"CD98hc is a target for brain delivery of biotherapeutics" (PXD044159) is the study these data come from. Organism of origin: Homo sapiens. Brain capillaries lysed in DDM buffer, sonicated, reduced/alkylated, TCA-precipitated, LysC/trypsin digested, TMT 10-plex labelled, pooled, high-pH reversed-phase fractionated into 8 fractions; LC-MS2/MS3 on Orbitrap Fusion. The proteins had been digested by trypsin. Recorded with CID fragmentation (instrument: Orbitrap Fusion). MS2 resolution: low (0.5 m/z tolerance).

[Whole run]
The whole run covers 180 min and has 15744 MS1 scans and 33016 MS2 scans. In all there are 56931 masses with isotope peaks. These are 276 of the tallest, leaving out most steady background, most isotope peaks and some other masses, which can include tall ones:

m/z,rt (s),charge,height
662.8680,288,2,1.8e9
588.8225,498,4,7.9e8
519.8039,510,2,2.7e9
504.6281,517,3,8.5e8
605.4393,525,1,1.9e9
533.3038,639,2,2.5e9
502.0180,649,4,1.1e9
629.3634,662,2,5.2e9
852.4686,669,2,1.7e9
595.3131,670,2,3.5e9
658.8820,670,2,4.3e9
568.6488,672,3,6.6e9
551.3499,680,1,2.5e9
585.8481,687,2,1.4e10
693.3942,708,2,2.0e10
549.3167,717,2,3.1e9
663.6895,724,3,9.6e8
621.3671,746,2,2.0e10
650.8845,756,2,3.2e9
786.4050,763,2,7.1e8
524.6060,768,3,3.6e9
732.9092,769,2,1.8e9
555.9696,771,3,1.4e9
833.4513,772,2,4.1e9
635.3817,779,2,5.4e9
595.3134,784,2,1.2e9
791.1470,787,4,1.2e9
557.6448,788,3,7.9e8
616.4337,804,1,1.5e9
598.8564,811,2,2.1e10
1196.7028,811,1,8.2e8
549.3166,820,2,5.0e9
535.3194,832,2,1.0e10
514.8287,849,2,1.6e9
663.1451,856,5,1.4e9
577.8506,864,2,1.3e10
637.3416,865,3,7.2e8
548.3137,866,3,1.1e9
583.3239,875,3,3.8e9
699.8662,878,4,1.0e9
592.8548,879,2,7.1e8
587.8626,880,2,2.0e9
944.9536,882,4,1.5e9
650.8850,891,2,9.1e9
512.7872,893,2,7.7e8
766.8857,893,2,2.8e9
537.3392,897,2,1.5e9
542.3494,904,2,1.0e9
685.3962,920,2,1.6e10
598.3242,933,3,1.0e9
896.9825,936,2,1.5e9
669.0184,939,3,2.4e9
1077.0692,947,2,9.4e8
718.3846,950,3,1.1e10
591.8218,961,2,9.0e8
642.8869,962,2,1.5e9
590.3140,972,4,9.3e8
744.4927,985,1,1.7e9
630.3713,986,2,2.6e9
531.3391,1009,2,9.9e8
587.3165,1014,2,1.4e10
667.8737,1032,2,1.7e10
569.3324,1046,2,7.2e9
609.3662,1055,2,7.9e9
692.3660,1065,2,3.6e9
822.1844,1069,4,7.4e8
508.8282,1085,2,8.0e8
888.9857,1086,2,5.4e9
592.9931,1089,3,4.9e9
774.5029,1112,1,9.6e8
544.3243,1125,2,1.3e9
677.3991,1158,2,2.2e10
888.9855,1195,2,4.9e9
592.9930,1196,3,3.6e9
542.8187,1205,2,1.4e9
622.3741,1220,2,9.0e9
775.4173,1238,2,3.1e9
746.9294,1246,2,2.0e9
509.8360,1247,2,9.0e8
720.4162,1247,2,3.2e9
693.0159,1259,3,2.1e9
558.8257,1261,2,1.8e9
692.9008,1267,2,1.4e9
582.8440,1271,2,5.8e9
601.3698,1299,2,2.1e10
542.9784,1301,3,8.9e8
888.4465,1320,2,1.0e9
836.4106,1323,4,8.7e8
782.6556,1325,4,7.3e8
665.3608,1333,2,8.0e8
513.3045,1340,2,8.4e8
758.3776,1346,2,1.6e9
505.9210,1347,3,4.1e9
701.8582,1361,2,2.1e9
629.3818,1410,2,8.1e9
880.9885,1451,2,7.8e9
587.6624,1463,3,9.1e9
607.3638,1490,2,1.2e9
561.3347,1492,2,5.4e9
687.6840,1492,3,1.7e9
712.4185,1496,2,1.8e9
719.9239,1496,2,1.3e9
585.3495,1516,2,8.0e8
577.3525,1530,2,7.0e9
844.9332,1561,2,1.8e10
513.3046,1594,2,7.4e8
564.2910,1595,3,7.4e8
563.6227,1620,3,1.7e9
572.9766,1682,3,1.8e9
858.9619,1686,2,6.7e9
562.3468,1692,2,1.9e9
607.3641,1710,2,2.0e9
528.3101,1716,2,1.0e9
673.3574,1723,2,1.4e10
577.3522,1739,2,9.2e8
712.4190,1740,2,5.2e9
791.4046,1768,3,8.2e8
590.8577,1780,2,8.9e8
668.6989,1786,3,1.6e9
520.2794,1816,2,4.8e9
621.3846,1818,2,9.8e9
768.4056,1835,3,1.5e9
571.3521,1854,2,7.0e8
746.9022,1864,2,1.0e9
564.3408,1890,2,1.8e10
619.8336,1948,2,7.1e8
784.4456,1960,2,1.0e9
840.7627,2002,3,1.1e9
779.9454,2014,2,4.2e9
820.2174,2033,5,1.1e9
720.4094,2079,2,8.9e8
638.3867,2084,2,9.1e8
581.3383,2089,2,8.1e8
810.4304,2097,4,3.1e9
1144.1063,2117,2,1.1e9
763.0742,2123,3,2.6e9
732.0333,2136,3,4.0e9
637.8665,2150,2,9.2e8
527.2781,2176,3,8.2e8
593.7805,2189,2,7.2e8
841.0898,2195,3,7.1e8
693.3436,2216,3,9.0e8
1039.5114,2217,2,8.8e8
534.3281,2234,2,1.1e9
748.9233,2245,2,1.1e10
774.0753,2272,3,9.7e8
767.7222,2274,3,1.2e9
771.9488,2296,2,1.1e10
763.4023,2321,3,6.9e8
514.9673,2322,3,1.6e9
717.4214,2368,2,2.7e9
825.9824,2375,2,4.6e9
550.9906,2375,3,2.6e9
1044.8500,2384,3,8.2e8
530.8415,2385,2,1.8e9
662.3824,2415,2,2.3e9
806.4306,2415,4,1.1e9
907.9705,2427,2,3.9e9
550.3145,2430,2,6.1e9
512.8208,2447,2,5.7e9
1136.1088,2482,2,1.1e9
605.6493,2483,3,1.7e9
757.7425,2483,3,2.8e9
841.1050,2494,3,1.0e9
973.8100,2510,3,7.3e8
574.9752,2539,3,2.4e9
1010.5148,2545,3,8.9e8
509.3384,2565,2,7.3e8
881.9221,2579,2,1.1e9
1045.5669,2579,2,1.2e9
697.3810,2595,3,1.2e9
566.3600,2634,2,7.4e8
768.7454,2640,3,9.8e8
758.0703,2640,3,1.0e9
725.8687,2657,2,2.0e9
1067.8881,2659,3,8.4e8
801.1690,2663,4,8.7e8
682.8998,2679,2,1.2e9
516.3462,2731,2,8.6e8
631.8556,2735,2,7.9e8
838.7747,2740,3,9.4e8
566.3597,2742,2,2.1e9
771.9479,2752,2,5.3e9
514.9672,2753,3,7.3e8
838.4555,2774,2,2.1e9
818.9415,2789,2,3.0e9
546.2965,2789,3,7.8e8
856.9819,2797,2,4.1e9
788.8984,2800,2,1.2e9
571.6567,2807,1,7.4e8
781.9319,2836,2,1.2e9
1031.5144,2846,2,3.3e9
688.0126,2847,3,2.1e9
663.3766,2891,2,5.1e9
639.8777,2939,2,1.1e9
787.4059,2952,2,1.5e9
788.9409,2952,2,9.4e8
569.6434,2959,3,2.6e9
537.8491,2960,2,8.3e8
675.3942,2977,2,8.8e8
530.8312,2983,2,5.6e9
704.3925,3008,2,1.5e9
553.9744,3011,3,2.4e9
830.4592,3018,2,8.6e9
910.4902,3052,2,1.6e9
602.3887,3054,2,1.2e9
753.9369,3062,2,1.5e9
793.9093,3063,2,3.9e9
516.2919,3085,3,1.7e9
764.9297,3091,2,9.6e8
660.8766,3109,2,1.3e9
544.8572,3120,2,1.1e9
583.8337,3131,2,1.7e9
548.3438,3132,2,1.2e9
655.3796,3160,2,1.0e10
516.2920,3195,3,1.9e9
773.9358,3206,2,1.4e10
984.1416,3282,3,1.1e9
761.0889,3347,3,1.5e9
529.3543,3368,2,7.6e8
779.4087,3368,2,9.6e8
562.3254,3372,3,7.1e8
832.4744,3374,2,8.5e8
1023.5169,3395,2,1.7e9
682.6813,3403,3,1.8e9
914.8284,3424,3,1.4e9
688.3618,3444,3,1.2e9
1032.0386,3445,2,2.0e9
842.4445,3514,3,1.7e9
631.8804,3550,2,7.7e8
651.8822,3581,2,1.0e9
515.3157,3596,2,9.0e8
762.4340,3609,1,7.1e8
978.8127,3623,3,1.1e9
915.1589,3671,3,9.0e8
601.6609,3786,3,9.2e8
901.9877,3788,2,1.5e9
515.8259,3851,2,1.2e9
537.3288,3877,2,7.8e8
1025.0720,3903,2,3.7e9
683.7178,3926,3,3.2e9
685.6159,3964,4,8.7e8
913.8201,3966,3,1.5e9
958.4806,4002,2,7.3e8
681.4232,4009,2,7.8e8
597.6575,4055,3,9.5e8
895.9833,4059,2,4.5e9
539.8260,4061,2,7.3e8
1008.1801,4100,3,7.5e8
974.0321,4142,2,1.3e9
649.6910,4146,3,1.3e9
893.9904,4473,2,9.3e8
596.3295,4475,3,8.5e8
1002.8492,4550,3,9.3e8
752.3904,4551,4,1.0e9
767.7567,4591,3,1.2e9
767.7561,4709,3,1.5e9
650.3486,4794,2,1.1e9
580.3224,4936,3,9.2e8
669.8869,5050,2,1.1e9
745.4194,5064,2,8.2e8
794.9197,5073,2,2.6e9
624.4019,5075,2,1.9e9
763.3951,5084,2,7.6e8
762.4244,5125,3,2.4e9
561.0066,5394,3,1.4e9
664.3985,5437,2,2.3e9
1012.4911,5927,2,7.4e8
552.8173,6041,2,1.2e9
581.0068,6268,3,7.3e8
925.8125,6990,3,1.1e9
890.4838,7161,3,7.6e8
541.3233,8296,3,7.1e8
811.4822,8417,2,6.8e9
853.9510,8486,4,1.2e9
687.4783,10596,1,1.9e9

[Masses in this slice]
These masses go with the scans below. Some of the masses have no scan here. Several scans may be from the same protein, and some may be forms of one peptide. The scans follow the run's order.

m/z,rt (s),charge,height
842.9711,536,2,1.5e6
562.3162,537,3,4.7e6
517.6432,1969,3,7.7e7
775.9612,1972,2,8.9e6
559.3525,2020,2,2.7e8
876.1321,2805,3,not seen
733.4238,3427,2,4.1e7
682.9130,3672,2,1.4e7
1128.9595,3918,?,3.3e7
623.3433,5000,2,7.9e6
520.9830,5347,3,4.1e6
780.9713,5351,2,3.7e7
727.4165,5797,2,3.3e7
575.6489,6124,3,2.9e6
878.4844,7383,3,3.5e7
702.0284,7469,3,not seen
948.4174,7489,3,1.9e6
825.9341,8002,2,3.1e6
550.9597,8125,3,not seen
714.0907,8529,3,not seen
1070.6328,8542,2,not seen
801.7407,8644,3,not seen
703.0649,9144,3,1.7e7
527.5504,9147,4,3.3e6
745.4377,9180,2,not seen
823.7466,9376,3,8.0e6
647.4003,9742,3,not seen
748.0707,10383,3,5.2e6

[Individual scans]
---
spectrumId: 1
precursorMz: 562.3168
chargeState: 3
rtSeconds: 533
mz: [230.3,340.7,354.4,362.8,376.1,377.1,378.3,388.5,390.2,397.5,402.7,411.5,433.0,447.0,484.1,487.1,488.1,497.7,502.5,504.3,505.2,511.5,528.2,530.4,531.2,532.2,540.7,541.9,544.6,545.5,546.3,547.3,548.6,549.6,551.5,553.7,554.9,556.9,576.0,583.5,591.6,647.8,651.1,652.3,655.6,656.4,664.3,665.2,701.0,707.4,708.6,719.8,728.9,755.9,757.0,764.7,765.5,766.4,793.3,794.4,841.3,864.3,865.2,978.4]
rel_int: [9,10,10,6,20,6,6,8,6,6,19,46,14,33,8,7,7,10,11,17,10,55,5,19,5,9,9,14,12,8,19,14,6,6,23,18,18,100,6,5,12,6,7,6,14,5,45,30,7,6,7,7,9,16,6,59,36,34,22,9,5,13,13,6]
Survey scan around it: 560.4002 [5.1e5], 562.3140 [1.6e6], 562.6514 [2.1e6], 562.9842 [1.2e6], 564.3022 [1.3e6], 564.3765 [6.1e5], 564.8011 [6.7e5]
Candidate peptides:
  [TMT6plex]-RALHNAEC[Carbamidomethyl]QK[TMT6plex] | 99%
Source protein: Pleiotrophin (PTN, P21246)
Peak identities: 354.4 [b4^2] | 376.1 [y1] | 377.1 [y1+i] | 402.7 [b5-17^2 or b5-18^2] | 411.5 [b5^2] | 433.0 [y5^2] | 447.0 [b6^2] | 504.3 [y2] | 511.5 [b7^2] | 591.6 [b8^2] | 655.6 [b9^2] | 664.3 [y3] | 707.4 [b4] | 793.3 [y4] | 794.4 [y4+i] | 864.3 [y5] | 978.4 [y6]

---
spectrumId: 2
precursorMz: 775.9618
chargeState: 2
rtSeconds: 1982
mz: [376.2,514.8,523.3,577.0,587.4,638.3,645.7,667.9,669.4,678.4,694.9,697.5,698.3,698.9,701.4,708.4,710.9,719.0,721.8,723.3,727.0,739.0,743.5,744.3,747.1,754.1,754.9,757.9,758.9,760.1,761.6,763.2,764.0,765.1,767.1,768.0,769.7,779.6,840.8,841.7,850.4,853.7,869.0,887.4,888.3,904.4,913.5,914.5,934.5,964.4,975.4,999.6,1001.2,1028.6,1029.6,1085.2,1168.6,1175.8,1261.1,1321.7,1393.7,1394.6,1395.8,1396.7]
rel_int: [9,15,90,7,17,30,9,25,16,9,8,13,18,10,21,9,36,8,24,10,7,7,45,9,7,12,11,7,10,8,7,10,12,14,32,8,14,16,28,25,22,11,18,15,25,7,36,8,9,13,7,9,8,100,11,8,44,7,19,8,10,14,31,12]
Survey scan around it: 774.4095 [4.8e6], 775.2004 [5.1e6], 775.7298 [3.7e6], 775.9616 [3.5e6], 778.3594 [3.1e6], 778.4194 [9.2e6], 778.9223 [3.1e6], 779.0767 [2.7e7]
Candidate peptides:
  [TMT6plex]-K[TMT6plex]NPDDFK[TMT6plex] | 90%
Source protein: AP-2 complex subunit alpha-1 (AP2A1, O95782)
Peak identities: 376.2 [y1] | 514.8 [b5^2] | 523.3 [y2] | 587.4 [b1] | 638.3 [y3] | 701.4 [b2] | 767.1 [parent-18^2] | 850.4 [y5] | 913.5 [b4] | 914.5 [b4+i] | 964.4 [y6] | 1028.6 [b5] | 1029.6 [b5+i] | 1175.8 [b6]

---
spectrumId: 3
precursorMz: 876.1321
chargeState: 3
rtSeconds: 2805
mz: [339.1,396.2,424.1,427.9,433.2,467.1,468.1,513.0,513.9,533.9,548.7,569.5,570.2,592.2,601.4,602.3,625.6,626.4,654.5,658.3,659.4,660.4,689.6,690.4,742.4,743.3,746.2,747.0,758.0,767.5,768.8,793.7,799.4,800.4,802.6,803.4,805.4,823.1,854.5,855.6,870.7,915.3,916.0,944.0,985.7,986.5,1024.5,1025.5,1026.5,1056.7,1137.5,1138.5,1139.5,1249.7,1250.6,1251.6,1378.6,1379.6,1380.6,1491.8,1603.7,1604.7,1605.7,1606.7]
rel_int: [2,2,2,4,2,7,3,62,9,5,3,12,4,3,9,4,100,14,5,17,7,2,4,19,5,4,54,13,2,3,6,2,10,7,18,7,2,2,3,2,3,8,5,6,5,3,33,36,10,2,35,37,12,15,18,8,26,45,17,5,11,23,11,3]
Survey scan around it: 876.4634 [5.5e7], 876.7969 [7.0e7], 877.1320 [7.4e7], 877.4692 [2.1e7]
Candidate peptides:
  [TMT6plex]-DAPGRAGGGGAARSVSPSPSVLSEGR with an M+2 precursor | 25%
  [TMT6plex]-YFLQGMGYIASASM[Oxidation]TRLARSR with an M+2 precursor | 10%
Different peptides fit this precursor.
Source protein: Calcium-dependent secretion activator 2 (CADPS2, Q86UW7), if the peptide is right
Peak identities for the first candidate: 513.0 [b3] | 513.9 [b3+i] | 533.9 [y16^3] | 548.7 [b11^2] | 570.2 [b4] | 746.2 [b15-18^2] | 1025.5 [b10] | 1026.5 [b10+i]

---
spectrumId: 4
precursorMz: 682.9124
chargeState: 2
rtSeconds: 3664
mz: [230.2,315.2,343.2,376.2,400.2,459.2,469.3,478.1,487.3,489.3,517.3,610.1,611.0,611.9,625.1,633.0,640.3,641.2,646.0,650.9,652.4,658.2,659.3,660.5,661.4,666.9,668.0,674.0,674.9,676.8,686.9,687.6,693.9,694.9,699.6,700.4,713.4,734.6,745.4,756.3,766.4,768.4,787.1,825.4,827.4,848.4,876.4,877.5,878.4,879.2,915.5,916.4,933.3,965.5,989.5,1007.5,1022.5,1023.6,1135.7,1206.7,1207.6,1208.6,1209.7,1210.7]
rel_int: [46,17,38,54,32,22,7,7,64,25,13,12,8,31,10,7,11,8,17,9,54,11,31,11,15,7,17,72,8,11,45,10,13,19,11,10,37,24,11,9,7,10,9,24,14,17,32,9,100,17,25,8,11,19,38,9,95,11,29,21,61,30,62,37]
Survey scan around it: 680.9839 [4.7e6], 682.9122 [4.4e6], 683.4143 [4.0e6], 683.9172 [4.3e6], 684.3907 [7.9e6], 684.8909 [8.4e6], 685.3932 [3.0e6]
Candidate peptides:
  [TMT6plex]-IGSPEYIK[TMT6plex] | 99%
Source protein: EGF-like repeat and discoidin I-like domain-containing protein 3 (EDIL3, O43854)
Peak identities: 315.2 [a1] | 343.2 [b1] | 376.2 [y1] | 400.2 [b2] | 459.2 [a3] | 469.3 [b3-18] | 487.3 [b3] | 489.3 [y2] | 652.4 [y3] | 674.0 [parent-18^2] | 713.4 [b5] | 848.4 [a6] | 876.4 [b6] | 877.5 [b6+i] | 878.4 [y5] | 965.5 [y6] | 989.5 [b7] | 1022.5 [y7] | 1023.6 [y7+i]

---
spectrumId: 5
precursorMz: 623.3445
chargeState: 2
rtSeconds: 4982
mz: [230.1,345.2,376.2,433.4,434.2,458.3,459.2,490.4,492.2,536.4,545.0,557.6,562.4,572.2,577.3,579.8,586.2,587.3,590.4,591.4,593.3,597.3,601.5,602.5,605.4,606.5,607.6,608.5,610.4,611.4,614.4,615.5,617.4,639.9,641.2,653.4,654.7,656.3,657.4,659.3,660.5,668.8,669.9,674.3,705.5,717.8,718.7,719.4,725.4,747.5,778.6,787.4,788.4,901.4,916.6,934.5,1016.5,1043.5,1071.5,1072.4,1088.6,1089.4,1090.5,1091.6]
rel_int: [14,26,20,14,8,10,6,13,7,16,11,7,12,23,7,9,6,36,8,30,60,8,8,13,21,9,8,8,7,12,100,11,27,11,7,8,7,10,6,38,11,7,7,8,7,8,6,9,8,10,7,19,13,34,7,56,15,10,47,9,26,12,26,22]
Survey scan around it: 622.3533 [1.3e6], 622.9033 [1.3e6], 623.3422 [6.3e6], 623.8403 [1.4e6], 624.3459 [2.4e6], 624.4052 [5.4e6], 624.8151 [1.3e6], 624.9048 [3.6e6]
Candidate peptides:
  [TMT6plex]-DLESLFHR | 99%
Source protein: Lamin-B2 (LMNB2, Q03252)
Peak identities: 345.2 [b1] | 458.3 [b2] | 459.2 [y3] | 536.4 [b7^2] | 572.2 [y4] | 587.3 [b3] | 614.4 [parent-18^2] | 641.2 [y5-18] | 656.3 [b4-18] | 659.3 [y5] | 660.5 [y5+i] | 674.3 [b4] | 787.4 [b5] | 901.4 [y7] | 916.6 [b6-18] | 934.5 [b6] | 1043.5 [a7] | 1071.5 [b7] | 1072.4 [b7+i]

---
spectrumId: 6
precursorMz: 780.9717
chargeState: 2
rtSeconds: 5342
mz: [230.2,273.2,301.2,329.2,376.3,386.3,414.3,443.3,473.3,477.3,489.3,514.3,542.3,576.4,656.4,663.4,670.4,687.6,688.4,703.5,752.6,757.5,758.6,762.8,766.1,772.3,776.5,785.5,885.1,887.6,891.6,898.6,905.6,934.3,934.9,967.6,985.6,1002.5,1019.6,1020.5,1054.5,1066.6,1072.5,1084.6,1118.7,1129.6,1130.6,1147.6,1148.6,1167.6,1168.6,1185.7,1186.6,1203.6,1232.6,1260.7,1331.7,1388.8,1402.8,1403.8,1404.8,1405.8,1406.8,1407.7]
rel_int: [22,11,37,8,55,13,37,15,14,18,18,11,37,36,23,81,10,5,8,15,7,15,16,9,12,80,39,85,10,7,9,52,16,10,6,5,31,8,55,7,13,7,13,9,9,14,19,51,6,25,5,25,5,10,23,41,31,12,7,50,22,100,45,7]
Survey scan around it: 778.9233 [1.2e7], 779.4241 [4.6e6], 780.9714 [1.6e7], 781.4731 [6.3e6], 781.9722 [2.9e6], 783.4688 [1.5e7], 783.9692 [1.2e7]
Candidate peptides:
  [TMT6plex]-AIQNEISSLK[TMT6plex] | 99%
Source protein: Isoform 8 of Plectin (PLEC, Q15149-8)
Peak identities: 273.2 [a1] | 301.2 [b1] | 376.3 [y1] | 386.3 [a2] | 414.3 [b2] | 489.3 [y2] | 514.3 [a3] | 542.3 [b3] | 576.4 [y3] | 656.4 [b4] | 663.4 [y4] | 772.3 [parent-18^2] | 776.5 [y5] | 785.5 [b5] | 887.6 [y6-18] | 898.6 [b6] | 905.6 [y6] | 967.6 [b7-18] | 985.6 [b7] | 1002.5 [y7-17] | 1019.6 [y7] | 1020.5 [y7+i] | 1054.5 [b8-18] | 1072.5 [b8] | 1129.6 [y8-18] | 1130.6 [y8-17] | 1147.6 [y8] | 1148.6 [y8+i] | 1167.6 [b9-18] | 1185.7 [b9] | 1186.6 [b9+i] | 1260.7 [y9]

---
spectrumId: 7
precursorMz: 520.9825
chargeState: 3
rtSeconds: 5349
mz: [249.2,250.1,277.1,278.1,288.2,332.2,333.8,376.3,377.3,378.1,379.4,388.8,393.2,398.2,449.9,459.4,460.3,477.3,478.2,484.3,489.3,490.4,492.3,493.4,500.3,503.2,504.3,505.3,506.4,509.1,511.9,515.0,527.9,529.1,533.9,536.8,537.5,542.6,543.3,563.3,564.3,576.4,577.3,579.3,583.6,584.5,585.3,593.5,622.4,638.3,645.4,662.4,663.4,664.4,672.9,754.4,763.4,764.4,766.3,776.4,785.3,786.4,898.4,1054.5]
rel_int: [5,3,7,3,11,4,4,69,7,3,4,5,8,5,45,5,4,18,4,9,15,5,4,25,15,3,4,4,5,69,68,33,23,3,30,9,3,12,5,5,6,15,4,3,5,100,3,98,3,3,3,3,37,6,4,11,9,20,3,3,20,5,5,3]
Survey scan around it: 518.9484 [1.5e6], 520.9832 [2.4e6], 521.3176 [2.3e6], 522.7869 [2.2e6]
The same neutral mass as scan 6, in a different charge state and at about the same time. Shared peaks include that scan's b5, y1, y2, y3, y4 and y5.
Candidate peptides:
  [TMT6plex]-AIQNEISSLK[TMT6plex] | 99%
Source protein: Isoform 8 of Plectin (PLEC, Q15149-8)
Peak identities: 332.2 [y4^2] | 376.3 [y1] | 377.3 [y1+i] | 388.8 [y5^2] | 393.2 [b5^2] | 449.9 [b6^2] | 484.3 [b7-18^2] | 489.3 [y2] | 490.4 [y2+i] | 493.4 [b7^2] | 515.0 [parent-18^3] | 527.9 [b8-18^2] | 536.8 [b8^2] | 576.4 [y3] | 577.3 [y3+i] | 584.5 [b9-18^2] | 593.5 [b9^2] | 645.4 [y4-18] | 663.4 [y4] | 664.4 [y4+i] | 776.4 [y5] | 785.3 [b5] | 786.4 [b5+i] | 1054.5 [b8-18]

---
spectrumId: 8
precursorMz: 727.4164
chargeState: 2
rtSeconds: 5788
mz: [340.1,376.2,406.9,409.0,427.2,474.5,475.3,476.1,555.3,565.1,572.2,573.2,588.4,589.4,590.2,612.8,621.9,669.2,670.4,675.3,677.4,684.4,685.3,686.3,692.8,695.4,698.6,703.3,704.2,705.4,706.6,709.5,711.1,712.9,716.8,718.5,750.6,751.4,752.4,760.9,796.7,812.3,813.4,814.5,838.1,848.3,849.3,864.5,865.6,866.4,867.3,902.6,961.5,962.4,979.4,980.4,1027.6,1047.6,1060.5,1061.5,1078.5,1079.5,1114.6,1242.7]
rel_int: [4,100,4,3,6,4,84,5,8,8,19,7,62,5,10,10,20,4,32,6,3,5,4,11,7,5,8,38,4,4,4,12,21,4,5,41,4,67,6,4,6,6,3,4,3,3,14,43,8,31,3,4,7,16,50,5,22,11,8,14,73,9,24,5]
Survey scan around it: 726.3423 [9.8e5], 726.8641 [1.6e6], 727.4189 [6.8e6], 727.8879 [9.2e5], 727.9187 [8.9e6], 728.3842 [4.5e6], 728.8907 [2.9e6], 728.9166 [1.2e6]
Candidate peptides:
  NPQSYLYLVK[TMT6plex] | 99%
Source protein: Unconventional myosin-Ic (MYO1C, O00159)
Peak identities: 340.1 [b3] | 376.2 [y1] | 427.2 [b4] | 475.3 [y2] | 572.2 [b5-18] | 588.4 [y3] | 589.4 [y3+i] | 590.2 [b5] | 612.8 [y8-18^2] | 621.9 [y8^2] | 670.4 [y9^2] | 675.3 [a6] | 686.3 [b6-17] | 703.3 [b6] | 704.2 [b6+i] | 718.5 [parent-18^2] | 751.4 [y4] | 752.4 [y4+i] | 848.3 [b7-18] | 849.3 [b7-17] | 864.5 [y5] | 865.6 [y5+i] | 866.4 [b7] | 867.3 [b7+i] | 961.5 [b8-18] | 962.4 [b8-17] | 979.4 [b8] | 980.4 [b8+i] | 1027.6 [y6] | 1060.5 [b9-18] | 1061.5 [b9-17] | 1078.5 [b9] | 1079.5 [b9+i] | 1114.6 [y7] | 1242.7 [y8]

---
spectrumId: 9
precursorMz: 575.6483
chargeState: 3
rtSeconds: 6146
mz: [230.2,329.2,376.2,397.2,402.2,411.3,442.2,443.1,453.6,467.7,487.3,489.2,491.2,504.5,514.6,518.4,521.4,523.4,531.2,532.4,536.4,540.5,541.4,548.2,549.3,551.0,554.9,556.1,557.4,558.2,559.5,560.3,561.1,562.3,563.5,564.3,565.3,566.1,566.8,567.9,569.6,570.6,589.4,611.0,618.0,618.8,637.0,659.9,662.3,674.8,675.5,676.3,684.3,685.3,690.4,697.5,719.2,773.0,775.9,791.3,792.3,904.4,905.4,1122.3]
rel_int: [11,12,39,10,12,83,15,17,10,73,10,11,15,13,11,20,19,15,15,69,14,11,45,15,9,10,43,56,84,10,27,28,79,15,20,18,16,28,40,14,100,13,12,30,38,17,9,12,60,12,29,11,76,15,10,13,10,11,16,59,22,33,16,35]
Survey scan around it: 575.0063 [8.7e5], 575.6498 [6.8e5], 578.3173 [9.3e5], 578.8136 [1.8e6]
Candidate peptides:
  [TMT6plex]-NVIQHLEMELNR | 99%
Source protein: Kinesin heavy chain isoform 5C (KIF5C, O60282)
Peak identities: 402.2 [y3] | 411.3 [b5^2] | 443.1 [b2] | 467.7 [b6^2] | 521.4 [y8^2] | 523.4 [b7-18^2] | 531.2 [y4] | 532.4 [b7^2] | 569.6 [parent-18^3] | 662.3 [y5] | 684.3 [b4] | 685.3 [b4+i] | 775.9 [b11^2] | 791.3 [y6] | 792.3 [y6+i] | 904.4 [y7] | 905.4 [y7+i]

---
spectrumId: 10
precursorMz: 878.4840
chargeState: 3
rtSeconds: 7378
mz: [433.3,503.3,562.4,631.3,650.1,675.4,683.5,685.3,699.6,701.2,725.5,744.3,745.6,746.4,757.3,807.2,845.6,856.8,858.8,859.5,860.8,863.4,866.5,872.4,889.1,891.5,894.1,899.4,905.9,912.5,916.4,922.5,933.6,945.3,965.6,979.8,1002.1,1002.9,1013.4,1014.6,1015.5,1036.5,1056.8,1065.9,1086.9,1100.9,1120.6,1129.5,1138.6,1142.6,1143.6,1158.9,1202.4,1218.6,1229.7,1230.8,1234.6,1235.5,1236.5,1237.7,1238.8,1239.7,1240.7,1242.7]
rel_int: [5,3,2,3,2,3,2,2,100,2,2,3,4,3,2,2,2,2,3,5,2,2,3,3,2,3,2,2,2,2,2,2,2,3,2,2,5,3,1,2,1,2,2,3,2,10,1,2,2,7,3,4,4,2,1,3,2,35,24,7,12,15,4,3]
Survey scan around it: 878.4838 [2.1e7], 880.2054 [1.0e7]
Candidate peptides:
  [TMT6plex]-SGEQIFTQ[Deamidated]DVRPEQLLEGK[TMT6plex] | 50%
  [TMT6plex]-SGEQIFTQDVRPEQLLEGK[TMT6plex] with an M+1 precursor | 25%
  [TMT6plex]-SGEQIFTQDVRPEQ[Deamidated]LLEGK[TMT6plex] | 5%
Source protein: Caskin-2 (CASKIN2, Q8WXE0)
Peak identities for the first candidate: 433.3 [y2] | 503.3 [b3] | 562.4 [y3] | 631.3 [b4] | 675.4 [y4] | 699.6 [y10^2] | 744.3 [b5] | 859.5 [b13^2] | 891.5 [b6] | 1002.1 [y15^2] | 1100.9 [b17^2] | 1142.6 [y8] | 1143.6 [y8+i]

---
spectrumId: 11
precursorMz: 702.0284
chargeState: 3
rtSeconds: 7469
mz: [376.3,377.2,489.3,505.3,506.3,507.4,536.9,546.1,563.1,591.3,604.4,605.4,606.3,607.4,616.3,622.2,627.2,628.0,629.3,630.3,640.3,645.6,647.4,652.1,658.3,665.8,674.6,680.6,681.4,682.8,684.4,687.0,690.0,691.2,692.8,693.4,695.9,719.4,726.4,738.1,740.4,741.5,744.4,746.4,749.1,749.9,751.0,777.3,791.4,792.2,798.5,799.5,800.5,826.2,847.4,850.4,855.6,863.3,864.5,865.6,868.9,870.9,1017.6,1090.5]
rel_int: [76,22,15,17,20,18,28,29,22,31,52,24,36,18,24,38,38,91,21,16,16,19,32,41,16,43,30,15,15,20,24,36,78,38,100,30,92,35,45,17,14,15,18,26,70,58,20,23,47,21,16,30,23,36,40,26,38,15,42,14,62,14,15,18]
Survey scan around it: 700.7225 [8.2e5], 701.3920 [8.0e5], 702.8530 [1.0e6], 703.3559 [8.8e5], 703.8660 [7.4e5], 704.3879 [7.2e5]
Candidate peptides:
  [TMT6plex]-QFLNAESAYMDPMK[TMT6plex] with an M+1 precursor | 99%
Source protein: Protein bassoon (BSN, Q9UPA5)
Peak identities: 376.3 [y1] | 377.2 [y1+i] | 489.3 [y2-18] | 505.3 [b2] | 536.9 [b8-18^2] | 546.1 [b8^2] | 604.4 [y3] | 605.4 [y3+i] | 627.2 [b9^2] | 692.8 [b10^2] | 695.9 [parent-18^3] | 719.4 [y4] | 741.5 [b11-18^2] | 850.4 [y5] | 855.6 [b13-18^2] | 864.5 [b13^2] | 1090.5 [b8]

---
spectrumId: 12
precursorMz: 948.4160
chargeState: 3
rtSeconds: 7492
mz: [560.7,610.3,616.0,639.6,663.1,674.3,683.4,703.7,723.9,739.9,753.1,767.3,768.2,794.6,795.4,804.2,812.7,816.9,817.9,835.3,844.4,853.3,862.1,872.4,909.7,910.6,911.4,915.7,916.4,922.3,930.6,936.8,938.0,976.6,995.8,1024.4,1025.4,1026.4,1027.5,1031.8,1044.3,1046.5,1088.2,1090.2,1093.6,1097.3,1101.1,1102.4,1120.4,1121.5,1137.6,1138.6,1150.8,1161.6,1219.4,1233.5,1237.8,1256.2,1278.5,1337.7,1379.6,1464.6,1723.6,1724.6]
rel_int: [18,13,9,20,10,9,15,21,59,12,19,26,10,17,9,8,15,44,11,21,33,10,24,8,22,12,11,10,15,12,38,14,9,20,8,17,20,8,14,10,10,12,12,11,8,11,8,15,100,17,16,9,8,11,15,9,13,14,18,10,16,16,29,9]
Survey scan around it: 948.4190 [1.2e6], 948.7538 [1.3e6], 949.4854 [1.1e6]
Candidate peptides:
  [TMT6plex]-SDC[Carbamidomethyl]GEWQWSVC[Carbamidomethyl]VPTSGDC[Carbamidomethyl]GLGTR | 90%
Source protein: Pleiotrophin (PTN, P21246)
Peak identities: 560.7 [y11^2] | 610.3 [y12^2] | 739.9 [y14^2] | 812.7 [b11^2] | 835.3 [y8] | 853.3 [b12-18^2] | 922.3 [y9] | 1024.4 [b16-18^2 or y18-18^2] | 1102.4 [y11-18] | 1120.4 [y11] | 1121.5 [y11+i] | 1219.4 [y12] | 1256.2 [b20^2] | 1278.5 [b8] | 1379.6 [y13] | 1464.6 [b10] | 1723.6 [b12] | 1724.6 [b12+i]

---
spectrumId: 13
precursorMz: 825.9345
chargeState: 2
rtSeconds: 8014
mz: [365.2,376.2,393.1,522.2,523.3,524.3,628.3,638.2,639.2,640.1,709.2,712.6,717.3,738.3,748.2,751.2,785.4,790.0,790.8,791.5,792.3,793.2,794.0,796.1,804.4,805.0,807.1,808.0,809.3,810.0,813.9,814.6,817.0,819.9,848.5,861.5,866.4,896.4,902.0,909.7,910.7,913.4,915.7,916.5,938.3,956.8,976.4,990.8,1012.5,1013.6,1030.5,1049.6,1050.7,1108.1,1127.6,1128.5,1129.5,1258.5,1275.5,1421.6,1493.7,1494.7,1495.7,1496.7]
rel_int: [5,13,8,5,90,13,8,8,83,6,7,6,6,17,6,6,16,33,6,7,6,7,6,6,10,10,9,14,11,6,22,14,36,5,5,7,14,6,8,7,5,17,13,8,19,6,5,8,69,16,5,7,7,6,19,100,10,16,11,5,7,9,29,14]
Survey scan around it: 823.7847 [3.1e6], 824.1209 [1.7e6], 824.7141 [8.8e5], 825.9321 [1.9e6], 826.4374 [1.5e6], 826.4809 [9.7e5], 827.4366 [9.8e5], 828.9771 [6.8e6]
Candidate peptides:
  [TMT6plex]-YMDVQFDFK[TMT6plex] | 99%
Source protein: Unconventional myosin-Ic (MYO1C, O00159)
Peak identities: 365.2 [a1] | 376.2 [y1] | 393.1 [b1 or y4^2] | 523.3 [y2] | 524.3 [b2] | 638.2 [y3] | 639.2 [b3] | 640.1 [b3+i] | 738.3 [b4] | 785.4 [y4] | 817.0 [parent-18^2] | 848.5 [b5-18] | 866.4 [b5] | 896.4 [y5-17] | 913.4 [y5] | 1012.5 [y6] | 1013.6 [y6+i] | 1127.6 [y7] | 1128.5 [b7] | 1129.5 [b7+i] | 1258.5 [y8] | 1275.5 [b8]

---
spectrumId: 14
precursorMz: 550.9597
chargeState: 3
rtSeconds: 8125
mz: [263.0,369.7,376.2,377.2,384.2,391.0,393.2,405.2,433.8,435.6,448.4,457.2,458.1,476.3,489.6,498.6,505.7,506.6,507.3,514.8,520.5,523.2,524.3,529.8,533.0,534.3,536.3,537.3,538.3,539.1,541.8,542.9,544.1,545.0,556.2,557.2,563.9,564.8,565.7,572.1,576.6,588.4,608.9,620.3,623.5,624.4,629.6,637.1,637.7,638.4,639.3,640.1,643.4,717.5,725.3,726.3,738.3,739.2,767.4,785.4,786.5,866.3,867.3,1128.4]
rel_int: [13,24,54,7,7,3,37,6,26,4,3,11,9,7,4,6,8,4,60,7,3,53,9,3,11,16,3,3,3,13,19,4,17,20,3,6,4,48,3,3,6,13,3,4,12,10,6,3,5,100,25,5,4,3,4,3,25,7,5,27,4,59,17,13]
Same neutral mass as scan 13, at another charge, but 2 min later. Shared peaks include scan 13's b4, b5, b7, y1, y2 and y4.
Candidate peptides:
  [TMT6plex]-YMDVQFDFK[TMT6plex] | 99%
Source protein: Unconventional myosin-Ic (MYO1C, O00159)
Peak identities: 369.7 [b4^2] | 376.2 [y1] | 377.2 [y1+i] | 393.2 [y4^2 or b1] | 433.8 [b5^2] | 457.2 [y5^2] | 507.3 [b6^2 or y6^2] | 523.2 [y2] | 545.0 [parent-18^3] | 564.8 [b7^2 or y7^2] | 620.3 [y3-18] | 638.4 [y3 or b8^2] | 738.3 [b4] | 739.2 [b4+i] | 767.4 [y4-18] | 785.4 [y4] | 786.5 [y4+i] | 866.3 [b5] | 867.3 [b5+i] | 1128.4 [b7]

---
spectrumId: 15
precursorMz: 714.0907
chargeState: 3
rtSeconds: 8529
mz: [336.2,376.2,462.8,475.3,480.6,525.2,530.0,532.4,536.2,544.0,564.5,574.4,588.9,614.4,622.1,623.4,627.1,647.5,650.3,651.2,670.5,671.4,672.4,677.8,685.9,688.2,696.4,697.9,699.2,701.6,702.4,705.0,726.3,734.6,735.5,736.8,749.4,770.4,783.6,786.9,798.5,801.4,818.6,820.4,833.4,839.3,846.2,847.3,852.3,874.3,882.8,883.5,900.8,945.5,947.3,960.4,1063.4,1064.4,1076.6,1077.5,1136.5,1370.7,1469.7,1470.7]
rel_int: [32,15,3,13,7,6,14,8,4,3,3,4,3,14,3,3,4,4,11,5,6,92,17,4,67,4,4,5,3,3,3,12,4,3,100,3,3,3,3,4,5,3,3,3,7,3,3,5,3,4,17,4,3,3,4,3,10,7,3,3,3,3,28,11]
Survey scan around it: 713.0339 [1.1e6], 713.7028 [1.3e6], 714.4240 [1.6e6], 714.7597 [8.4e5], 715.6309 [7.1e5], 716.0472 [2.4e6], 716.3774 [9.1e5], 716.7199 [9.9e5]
Candidate peptides:
  VLQALGSEPIQYAVPVVK[TMT6plex] | 99%
Source protein: Unconventional myosin-Ic (MYO1C, O00159)
Peak identities: 336.2 [y4^2] | 376.2 [y1] | 475.3 [y2] | 525.2 [b5] | 574.4 [y3] | 614.4 [y9-18^2] | 623.4 [y9^2] | 650.3 [b12^2] | 671.4 [y4] | 672.4 [y4+i] | 685.9 [b13^2] | 726.3 [b14-18^2] | 735.5 [b14^2] | 798.5 [b8] | 833.4 [b16^2] | 882.8 [b17^2] | 1136.5 [b11] | 1370.7 [b13] | 1469.7 [b14] | 1470.7 [b14+i]

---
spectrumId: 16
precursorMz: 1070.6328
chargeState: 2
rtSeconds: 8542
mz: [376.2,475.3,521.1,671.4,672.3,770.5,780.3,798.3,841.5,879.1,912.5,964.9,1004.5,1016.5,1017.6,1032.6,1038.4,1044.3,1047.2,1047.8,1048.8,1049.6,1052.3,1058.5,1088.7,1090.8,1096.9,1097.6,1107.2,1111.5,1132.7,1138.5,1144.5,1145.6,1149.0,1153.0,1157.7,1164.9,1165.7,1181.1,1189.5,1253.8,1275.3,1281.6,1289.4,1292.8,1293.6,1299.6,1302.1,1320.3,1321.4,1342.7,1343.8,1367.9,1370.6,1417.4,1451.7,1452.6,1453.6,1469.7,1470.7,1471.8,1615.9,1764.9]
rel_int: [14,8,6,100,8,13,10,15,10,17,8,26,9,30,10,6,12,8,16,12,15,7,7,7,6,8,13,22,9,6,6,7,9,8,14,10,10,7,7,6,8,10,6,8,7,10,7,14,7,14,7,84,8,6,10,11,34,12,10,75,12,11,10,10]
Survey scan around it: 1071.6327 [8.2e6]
Same neutral mass as scan 15, in a different charge state and at about the same time. Shared peaks include scan 15's b8, b13, b14, y1, y2 and y4.
Candidate peptides:
  VLQALGSEPIQYAVPVVK[TMT6plex] | 99%
Source protein: Unconventional myosin-Ic (MYO1C, O00159)
Peak identities: 376.2 [y1] | 475.3 [y2] | 671.4 [y4] | 672.3 [y4+i] | 770.5 [y5] | 780.3 [b8-18] | 798.3 [b8] | 841.5 [y6] | 1004.5 [y7] | 1132.7 [y8] | 1281.6 [b12-18] | 1299.6 [b12] | 1342.7 [y10] | 1343.8 [y10+i] | 1370.6 [b13] | 1451.7 [b14-18] | 1452.6 [b14-18+i] | 1469.7 [b14] | 1470.7 [b14+i] | 1471.8 [y11] | 1615.9 [y13] | 1764.9 [b17]

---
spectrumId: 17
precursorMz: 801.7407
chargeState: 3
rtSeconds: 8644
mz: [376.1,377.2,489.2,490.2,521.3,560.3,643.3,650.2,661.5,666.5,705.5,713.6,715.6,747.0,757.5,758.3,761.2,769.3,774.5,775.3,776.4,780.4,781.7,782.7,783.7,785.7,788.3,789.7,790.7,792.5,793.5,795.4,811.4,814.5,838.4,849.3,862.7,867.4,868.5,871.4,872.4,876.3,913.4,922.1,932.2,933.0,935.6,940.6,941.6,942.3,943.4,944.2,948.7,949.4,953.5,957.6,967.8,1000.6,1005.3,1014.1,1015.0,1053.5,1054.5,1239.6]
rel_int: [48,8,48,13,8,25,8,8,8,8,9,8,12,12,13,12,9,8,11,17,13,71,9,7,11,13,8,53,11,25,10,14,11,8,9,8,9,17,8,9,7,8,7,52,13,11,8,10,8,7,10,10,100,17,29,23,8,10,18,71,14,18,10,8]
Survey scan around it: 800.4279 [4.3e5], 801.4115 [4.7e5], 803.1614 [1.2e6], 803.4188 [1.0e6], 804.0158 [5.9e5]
Candidate peptides:
  [TMT6plex]-YQFQAWGEC[Carbamidomethyl]DLNTALK[TMT6plex] with an M+1 precursor | 45%
  [TMT6plex]-YQFQAWGEC[Carbamidomethyl]DLN[Deamidated]TALK[TMT6plex] | 40%
Source protein: Pleiotrophin (PTN, P21246)
Peak identities for the first candidate: 376.1 [y1] | 377.2 [y1+i] | 489.2 [y2] | 490.2 [y2+i] | 521.3 [b2] | 560.3 [y3] | 643.3 [y4-18] | 650.2 [b3-18] | 775.3 [y5] | 814.5 [b11^2] | 849.3 [b5-18] | 867.4 [b5] | 868.5 [b5+i] | 871.4 [b12^2 or y6-17] | 922.1 [b13^2] | 957.6 [b14^2] | 1014.1 [b15^2] | 1053.5 [b6] | 1054.5 [b6+i] | 1239.6 [b8]

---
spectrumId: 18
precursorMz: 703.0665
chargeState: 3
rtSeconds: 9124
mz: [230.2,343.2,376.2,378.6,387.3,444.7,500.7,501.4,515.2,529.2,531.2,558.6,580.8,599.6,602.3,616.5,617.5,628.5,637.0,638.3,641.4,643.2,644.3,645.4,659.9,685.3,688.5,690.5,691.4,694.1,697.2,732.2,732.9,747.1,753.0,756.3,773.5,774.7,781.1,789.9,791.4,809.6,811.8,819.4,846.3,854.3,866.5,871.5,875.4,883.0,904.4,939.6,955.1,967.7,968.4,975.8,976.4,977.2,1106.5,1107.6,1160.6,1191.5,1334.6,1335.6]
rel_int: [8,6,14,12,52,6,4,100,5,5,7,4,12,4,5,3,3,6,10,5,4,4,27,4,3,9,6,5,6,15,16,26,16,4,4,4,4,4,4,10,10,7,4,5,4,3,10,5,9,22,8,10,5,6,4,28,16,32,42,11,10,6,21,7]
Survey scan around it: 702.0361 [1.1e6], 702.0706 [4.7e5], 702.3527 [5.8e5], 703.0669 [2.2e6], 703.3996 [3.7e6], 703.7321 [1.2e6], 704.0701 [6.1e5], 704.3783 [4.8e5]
Candidate peptides:
  [TMT6plex]-IGEDFISDLDQLRK[TMT6plex] | 99%
Source protein: Glycogen phosphorylase, muscle form (PYGM, P11217)
Peak identities: 343.2 [b1] | 376.2 [y1] | 387.3 [y4^2] | 444.7 [y5^2] | 501.4 [a3 or y6^2] | 529.2 [b3] | 602.3 [y8^2] | 628.5 [y3-17] | 644.3 [b4] | 697.2 [parent-18^3] | 732.9 [y10^2] | 773.5 [y4] | 789.9 [y11^2] | 791.4 [b5] | 854.3 [y12^2] | 866.5 [b13^2] | 871.5 [y5-17] | 883.0 [y13^2] | 904.4 [b6] | 1106.5 [b8] | 1107.6 [b8+i] | 1334.6 [b10] | 1335.6 [b10+i]

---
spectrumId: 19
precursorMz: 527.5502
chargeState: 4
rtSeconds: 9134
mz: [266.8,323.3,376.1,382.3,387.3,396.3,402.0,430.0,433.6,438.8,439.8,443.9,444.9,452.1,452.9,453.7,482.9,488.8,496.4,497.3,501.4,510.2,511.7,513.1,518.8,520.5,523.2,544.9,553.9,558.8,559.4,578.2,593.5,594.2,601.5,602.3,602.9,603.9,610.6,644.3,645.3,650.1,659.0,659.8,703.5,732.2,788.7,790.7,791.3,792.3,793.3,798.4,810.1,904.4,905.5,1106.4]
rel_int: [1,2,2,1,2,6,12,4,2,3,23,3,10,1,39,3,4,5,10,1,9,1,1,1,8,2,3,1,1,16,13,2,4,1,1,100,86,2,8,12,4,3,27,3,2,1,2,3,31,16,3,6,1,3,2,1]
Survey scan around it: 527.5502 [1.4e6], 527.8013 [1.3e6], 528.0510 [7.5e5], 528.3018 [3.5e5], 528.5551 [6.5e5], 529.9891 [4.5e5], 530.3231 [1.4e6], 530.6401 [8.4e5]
Same neutral mass as scan 18, in a different charge state and at about the same time. The peaks in common include that scan's b4, b5, b6, y4^2, y5^2 and y8^2.
Candidate peptides:
  [TMT6plex]-IGEDFISDLDQLRK[TMT6plex] | 99%
Source protein: Glycogen phosphorylase, muscle form (PYGM, P11217)
Peak identities: 387.3 [y4^2] | 402.0 [y8^3] | 439.8 [y9^3] | 444.9 [y5^2] | 452.9 [b6^2] | 488.8 [y10^3] | 496.4 [b7^2] | 501.4 [y6^2 or a3] | 523.2 [parent-18^4] | 558.8 [y7^2] | 593.5 [y8-18^2] | 602.3 [y8^2] | 610.6 [b9^2] | 644.3 [b4] | 659.0 [y9^2 or b10-18^2] | 791.3 [b5] | 792.3 [b5+i] | 904.4 [b6] | 905.5 [b6+i]

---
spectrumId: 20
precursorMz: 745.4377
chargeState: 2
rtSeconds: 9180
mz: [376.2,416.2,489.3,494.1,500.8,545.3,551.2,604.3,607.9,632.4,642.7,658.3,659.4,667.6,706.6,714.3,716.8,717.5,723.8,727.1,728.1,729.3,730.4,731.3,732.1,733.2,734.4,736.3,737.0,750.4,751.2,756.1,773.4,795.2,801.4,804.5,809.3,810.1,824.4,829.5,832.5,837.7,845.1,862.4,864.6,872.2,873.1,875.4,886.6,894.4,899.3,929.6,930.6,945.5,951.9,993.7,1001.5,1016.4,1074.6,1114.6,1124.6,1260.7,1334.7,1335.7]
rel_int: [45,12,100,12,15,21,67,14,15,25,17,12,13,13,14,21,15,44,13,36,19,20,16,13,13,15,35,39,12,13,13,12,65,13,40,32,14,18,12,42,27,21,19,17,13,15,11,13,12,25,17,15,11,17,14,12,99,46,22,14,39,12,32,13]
Candidate peptides:
  [TMT6plex]-WELDLDIK[TMT6plex] | 99%
Source protein: Vitamin K-dependent protein C (PROC, P04070)
Peak identities: 376.2 [y1] | 416.2 [b1] | 489.3 [y2] | 545.3 [b2] | 604.3 [y3] | 658.3 [b3] | 717.5 [y4] | 736.3 [parent-18^2] | 773.4 [b4] | 832.5 [y5] | 886.6 [b5] | 945.5 [y6] | 1001.5 [b6] | 1074.6 [y7] | 1114.6 [b7]

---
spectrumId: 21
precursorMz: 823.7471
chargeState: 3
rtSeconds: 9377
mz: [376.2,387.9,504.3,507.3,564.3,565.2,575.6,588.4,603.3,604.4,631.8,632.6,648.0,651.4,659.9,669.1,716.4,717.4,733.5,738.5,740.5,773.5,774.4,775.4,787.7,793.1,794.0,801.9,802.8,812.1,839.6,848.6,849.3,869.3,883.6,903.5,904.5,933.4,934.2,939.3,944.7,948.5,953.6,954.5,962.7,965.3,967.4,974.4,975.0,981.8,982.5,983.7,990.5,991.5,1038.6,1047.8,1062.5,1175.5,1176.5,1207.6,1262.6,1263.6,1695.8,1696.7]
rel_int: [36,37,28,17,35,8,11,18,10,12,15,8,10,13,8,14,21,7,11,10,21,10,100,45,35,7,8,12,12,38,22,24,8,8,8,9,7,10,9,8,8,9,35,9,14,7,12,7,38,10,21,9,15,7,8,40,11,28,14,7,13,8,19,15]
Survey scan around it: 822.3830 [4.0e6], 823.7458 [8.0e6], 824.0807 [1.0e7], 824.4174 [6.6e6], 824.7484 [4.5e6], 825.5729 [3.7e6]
Candidate peptides:
  [TMT6plex]-MELLGC[Carbamidomethyl]ELSGC[Carbamidomethyl]SEPLGMK[TMT6plex] | 99%
Source protein: EGF-like repeat and discoidin I-like domain-containing protein 3 (EDIL3, O43854)
Peak identities: 376.2 [y1] | 387.9 [y5^2] | 507.3 [y2] | 564.3 [y3] | 565.2 [y3+i] | 588.4 [b8^2] | 603.3 [b3] | 604.4 [y9^2] | 631.8 [b9^2] | 648.0 [y10^2] | 651.4 [b10-18^2] | 716.4 [b4] | 717.4 [b4+i] | 740.5 [b11^2] | 773.5 [b5] | 774.4 [y5] | 775.4 [y5+i] | 839.6 [b13-18^2] | 848.6 [b13^2] | 849.3 [y13^2] | 903.5 [y6] | 933.4 [b6] | 944.7 [b15-18^2] | 953.6 [b15^2] | 990.5 [y7] | 991.5 [y7+i] | 1038.6 [b17-18^2] | 1047.8 [b17^2] | 1062.5 [b7] | 1175.5 [b8] | 1176.5 [b8+i] | 1207.6 [y9] | 1262.6 [b9] | 1263.6 [b9+i] | 1695.8 [b13]

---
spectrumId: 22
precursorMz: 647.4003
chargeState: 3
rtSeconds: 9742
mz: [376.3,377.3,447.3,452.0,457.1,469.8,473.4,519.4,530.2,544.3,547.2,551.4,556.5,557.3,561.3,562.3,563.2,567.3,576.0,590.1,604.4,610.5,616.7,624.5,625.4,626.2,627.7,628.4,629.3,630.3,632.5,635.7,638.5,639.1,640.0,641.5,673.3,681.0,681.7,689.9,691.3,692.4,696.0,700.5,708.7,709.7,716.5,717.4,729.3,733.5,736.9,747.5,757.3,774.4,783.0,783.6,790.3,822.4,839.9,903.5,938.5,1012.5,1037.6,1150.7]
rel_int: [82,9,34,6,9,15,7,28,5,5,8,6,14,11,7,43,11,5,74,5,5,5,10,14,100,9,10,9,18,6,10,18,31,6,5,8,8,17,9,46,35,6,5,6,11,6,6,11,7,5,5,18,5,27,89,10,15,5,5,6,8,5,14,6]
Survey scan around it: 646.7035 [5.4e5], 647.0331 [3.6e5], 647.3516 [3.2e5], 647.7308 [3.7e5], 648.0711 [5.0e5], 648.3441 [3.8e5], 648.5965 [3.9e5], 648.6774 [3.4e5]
Candidate peptides:
  [TMT6plex]-LLTPNAVVIVEDAK[TMT6plex] | 99%
Source protein: Unconventional myosin-Ic (MYO1C, O00159)
Peak identities: 376.3 [y1] | 377.3 [y1+i] | 447.3 [y2] | 469.8 [b7^2] | 519.4 [b8^2] | 544.3 [y3-18] | 551.4 [y8^2] | 557.3 [b3] | 562.3 [y3] | 563.2 [y3+i] | 576.0 [b9^2] | 625.4 [b10^2] | 641.5 [parent-18^3] | 673.3 [y4-18] | 681.0 [b11-18^2] | 689.9 [b11^2] | 691.3 [y4] | 747.5 [b12^2] | 783.0 [b13^2] | 790.3 [y5] | 822.4 [b6-17] | 903.5 [y6] | 938.5 [b7] | 1037.6 [b8] | 1150.7 [b9]

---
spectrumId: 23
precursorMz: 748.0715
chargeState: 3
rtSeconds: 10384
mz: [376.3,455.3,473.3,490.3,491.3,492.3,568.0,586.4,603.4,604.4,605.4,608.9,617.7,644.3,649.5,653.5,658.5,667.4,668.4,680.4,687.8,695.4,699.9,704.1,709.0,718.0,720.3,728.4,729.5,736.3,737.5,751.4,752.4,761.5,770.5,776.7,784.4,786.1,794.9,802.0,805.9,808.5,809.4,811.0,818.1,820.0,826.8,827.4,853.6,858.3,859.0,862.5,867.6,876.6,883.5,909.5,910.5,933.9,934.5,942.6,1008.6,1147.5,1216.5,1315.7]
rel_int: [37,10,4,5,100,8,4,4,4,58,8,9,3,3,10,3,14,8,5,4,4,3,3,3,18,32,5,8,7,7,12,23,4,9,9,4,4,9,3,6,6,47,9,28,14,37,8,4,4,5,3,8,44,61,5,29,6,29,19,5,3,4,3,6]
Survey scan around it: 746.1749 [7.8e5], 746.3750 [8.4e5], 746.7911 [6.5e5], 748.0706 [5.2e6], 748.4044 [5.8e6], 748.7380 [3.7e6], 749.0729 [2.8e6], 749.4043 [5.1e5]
Candidate peptides:
  LLHYAGEVTYSVTGFLDK[TMT6plex] | 99%
Source protein: Unconventional myosin-Ic (MYO1C, O00159)
Peak identities: 376.3 [y1] | 455.3 [y6^2] | 473.3 [y2-18] | 491.3 [y2] | 492.3 [y2+i] | 586.4 [y3-18] | 604.4 [y3] | 605.4 [y3+i] | 608.9 [b11-18^2] | 617.7 [b11^2] | 658.5 [b12-18^2] | 667.4 [b12^2] | 680.4 [y10^2] | 709.0 [b13-18^2] | 718.0 [b13^2] | 737.5 [b14-18^2] | 751.4 [y4] | 752.4 [y4+i] | 784.4 [b7] | 808.5 [y5] | 809.4 [y5+i] | 811.0 [b15-18^2] | 820.0 [b15^2] | 867.6 [b16-18^2] | 876.6 [b16^2] | 883.5 [b8] | 909.5 [y6] | 910.5 [y6+i] | 933.9 [b17^2] | 1147.5 [b10] | 1315.7 [b12-18]

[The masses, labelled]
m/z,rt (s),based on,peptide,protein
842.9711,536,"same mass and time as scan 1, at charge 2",[TMT6plex]-RALHNAEC[Carbamidomethyl]QK[TMT6plex],PTN
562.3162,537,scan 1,[TMT6plex]-RALHNAEC[Carbamidomethyl]QK[TMT6plex],PTN
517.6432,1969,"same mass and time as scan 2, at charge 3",[TMT6plex]-K[TMT6plex]NPDDFK[TMT6plex],AP2A1
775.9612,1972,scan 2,[TMT6plex]-K[TMT6plex]NPDDFK[TMT6plex],AP2A1
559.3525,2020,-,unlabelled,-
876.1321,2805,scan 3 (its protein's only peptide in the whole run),[TMT6plex]-DAPGRAGGGGAARSVSPSPSVLSEGR with an M+2 precursor (only a guess),"CADPS2, if the peptide is right (rests on one peptide)"
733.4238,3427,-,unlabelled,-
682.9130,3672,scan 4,[TMT6plex]-IGSPEYIK[TMT6plex],EDIL3
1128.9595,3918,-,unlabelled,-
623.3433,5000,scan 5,[TMT6plex]-DLESLFHR,LMNB2
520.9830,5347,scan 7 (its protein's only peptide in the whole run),[TMT6plex]-AIQNEISSLK[TMT6plex],PLEC (rests on one peptide)
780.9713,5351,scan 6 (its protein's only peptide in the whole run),[TMT6plex]-AIQNEISSLK[TMT6plex],PLEC (rests on one peptide)
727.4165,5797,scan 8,NPQSYLYLVK[TMT6plex],MYO1C
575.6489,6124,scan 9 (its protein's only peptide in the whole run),[TMT6plex]-NVIQHLEMELNR,KIF5C (rests on one peptide)
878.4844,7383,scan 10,[TMT6plex]-SGEQIFTQ[Deamidated]DVRPEQLLEGK[TMT6plex] (modification uncertain),CASKIN2
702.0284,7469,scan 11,[TMT6plex]-QFLNAESAYMDPMK[TMT6plex] with an M+1 precursor,BSN
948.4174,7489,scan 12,[TMT6plex]-SDC[Carbamidomethyl]GEWQWSVC[Carbamidomethyl]VPTSGDC[Carbamidomethyl]GLGTR,PTN
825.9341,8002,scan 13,[TMT6plex]-YMDVQFDFK[TMT6plex],MYO1C
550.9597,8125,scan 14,[TMT6plex]-YMDVQFDFK[TMT6plex],MYO1C
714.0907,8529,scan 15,VLQALGSEPIQYAVPVVK[TMT6plex],MYO1C
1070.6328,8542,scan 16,VLQALGSEPIQYAVPVVK[TMT6plex],MYO1C
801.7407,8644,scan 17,[TMT6plex]-YQFQAWGEC[Carbamidomethyl]DLNTALK[TMT6plex] with an M+1 precursor (modification uncertain),PTN
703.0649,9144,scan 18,[TMT6plex]-IGEDFISDLDQLRK[TMT6plex],PYGM
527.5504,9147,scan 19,[TMT6plex]-IGEDFISDLDQLRK[TMT6plex],PYGM
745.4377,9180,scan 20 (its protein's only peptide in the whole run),[TMT6plex]-WELDLDIK[TMT6plex],PROC (rests on one peptide)
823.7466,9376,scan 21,[TMT6plex]-MELLGC[Carbamidomethyl]ELSGC[Carbamidomethyl]SEPLGMK[TMT6plex],EDIL3
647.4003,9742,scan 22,[TMT6plex]-LLTPNAVVIVEDAK[TMT6plex],MYO1C
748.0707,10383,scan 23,LLHYAGEVTYSVTGFLDK[TMT6plex],MYO1C

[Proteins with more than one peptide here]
- Scans 1, 12 and 17: 3 peptides of Pleiotrophin (PTN, P21246). These scans cover residues 45-67, 101-116 and 124-133 of its 168 residues.
- Scans 4 and 21: 2 peptides of EGF-like repeat and discoidin I-like domain-containing protein 3 (EDIL3, O43854). These scans cover residues 237-244 and 309-326 of its 480 residues.
- Scans 8, 13, 14, 15, 16, 22 and 23: 5 peptides of Unconventional myosin-Ic (MYO1C, O00159). These scans cover residues 201-209, 260-269, 544-561, 910-927 and 941-954 of its 1063 residues.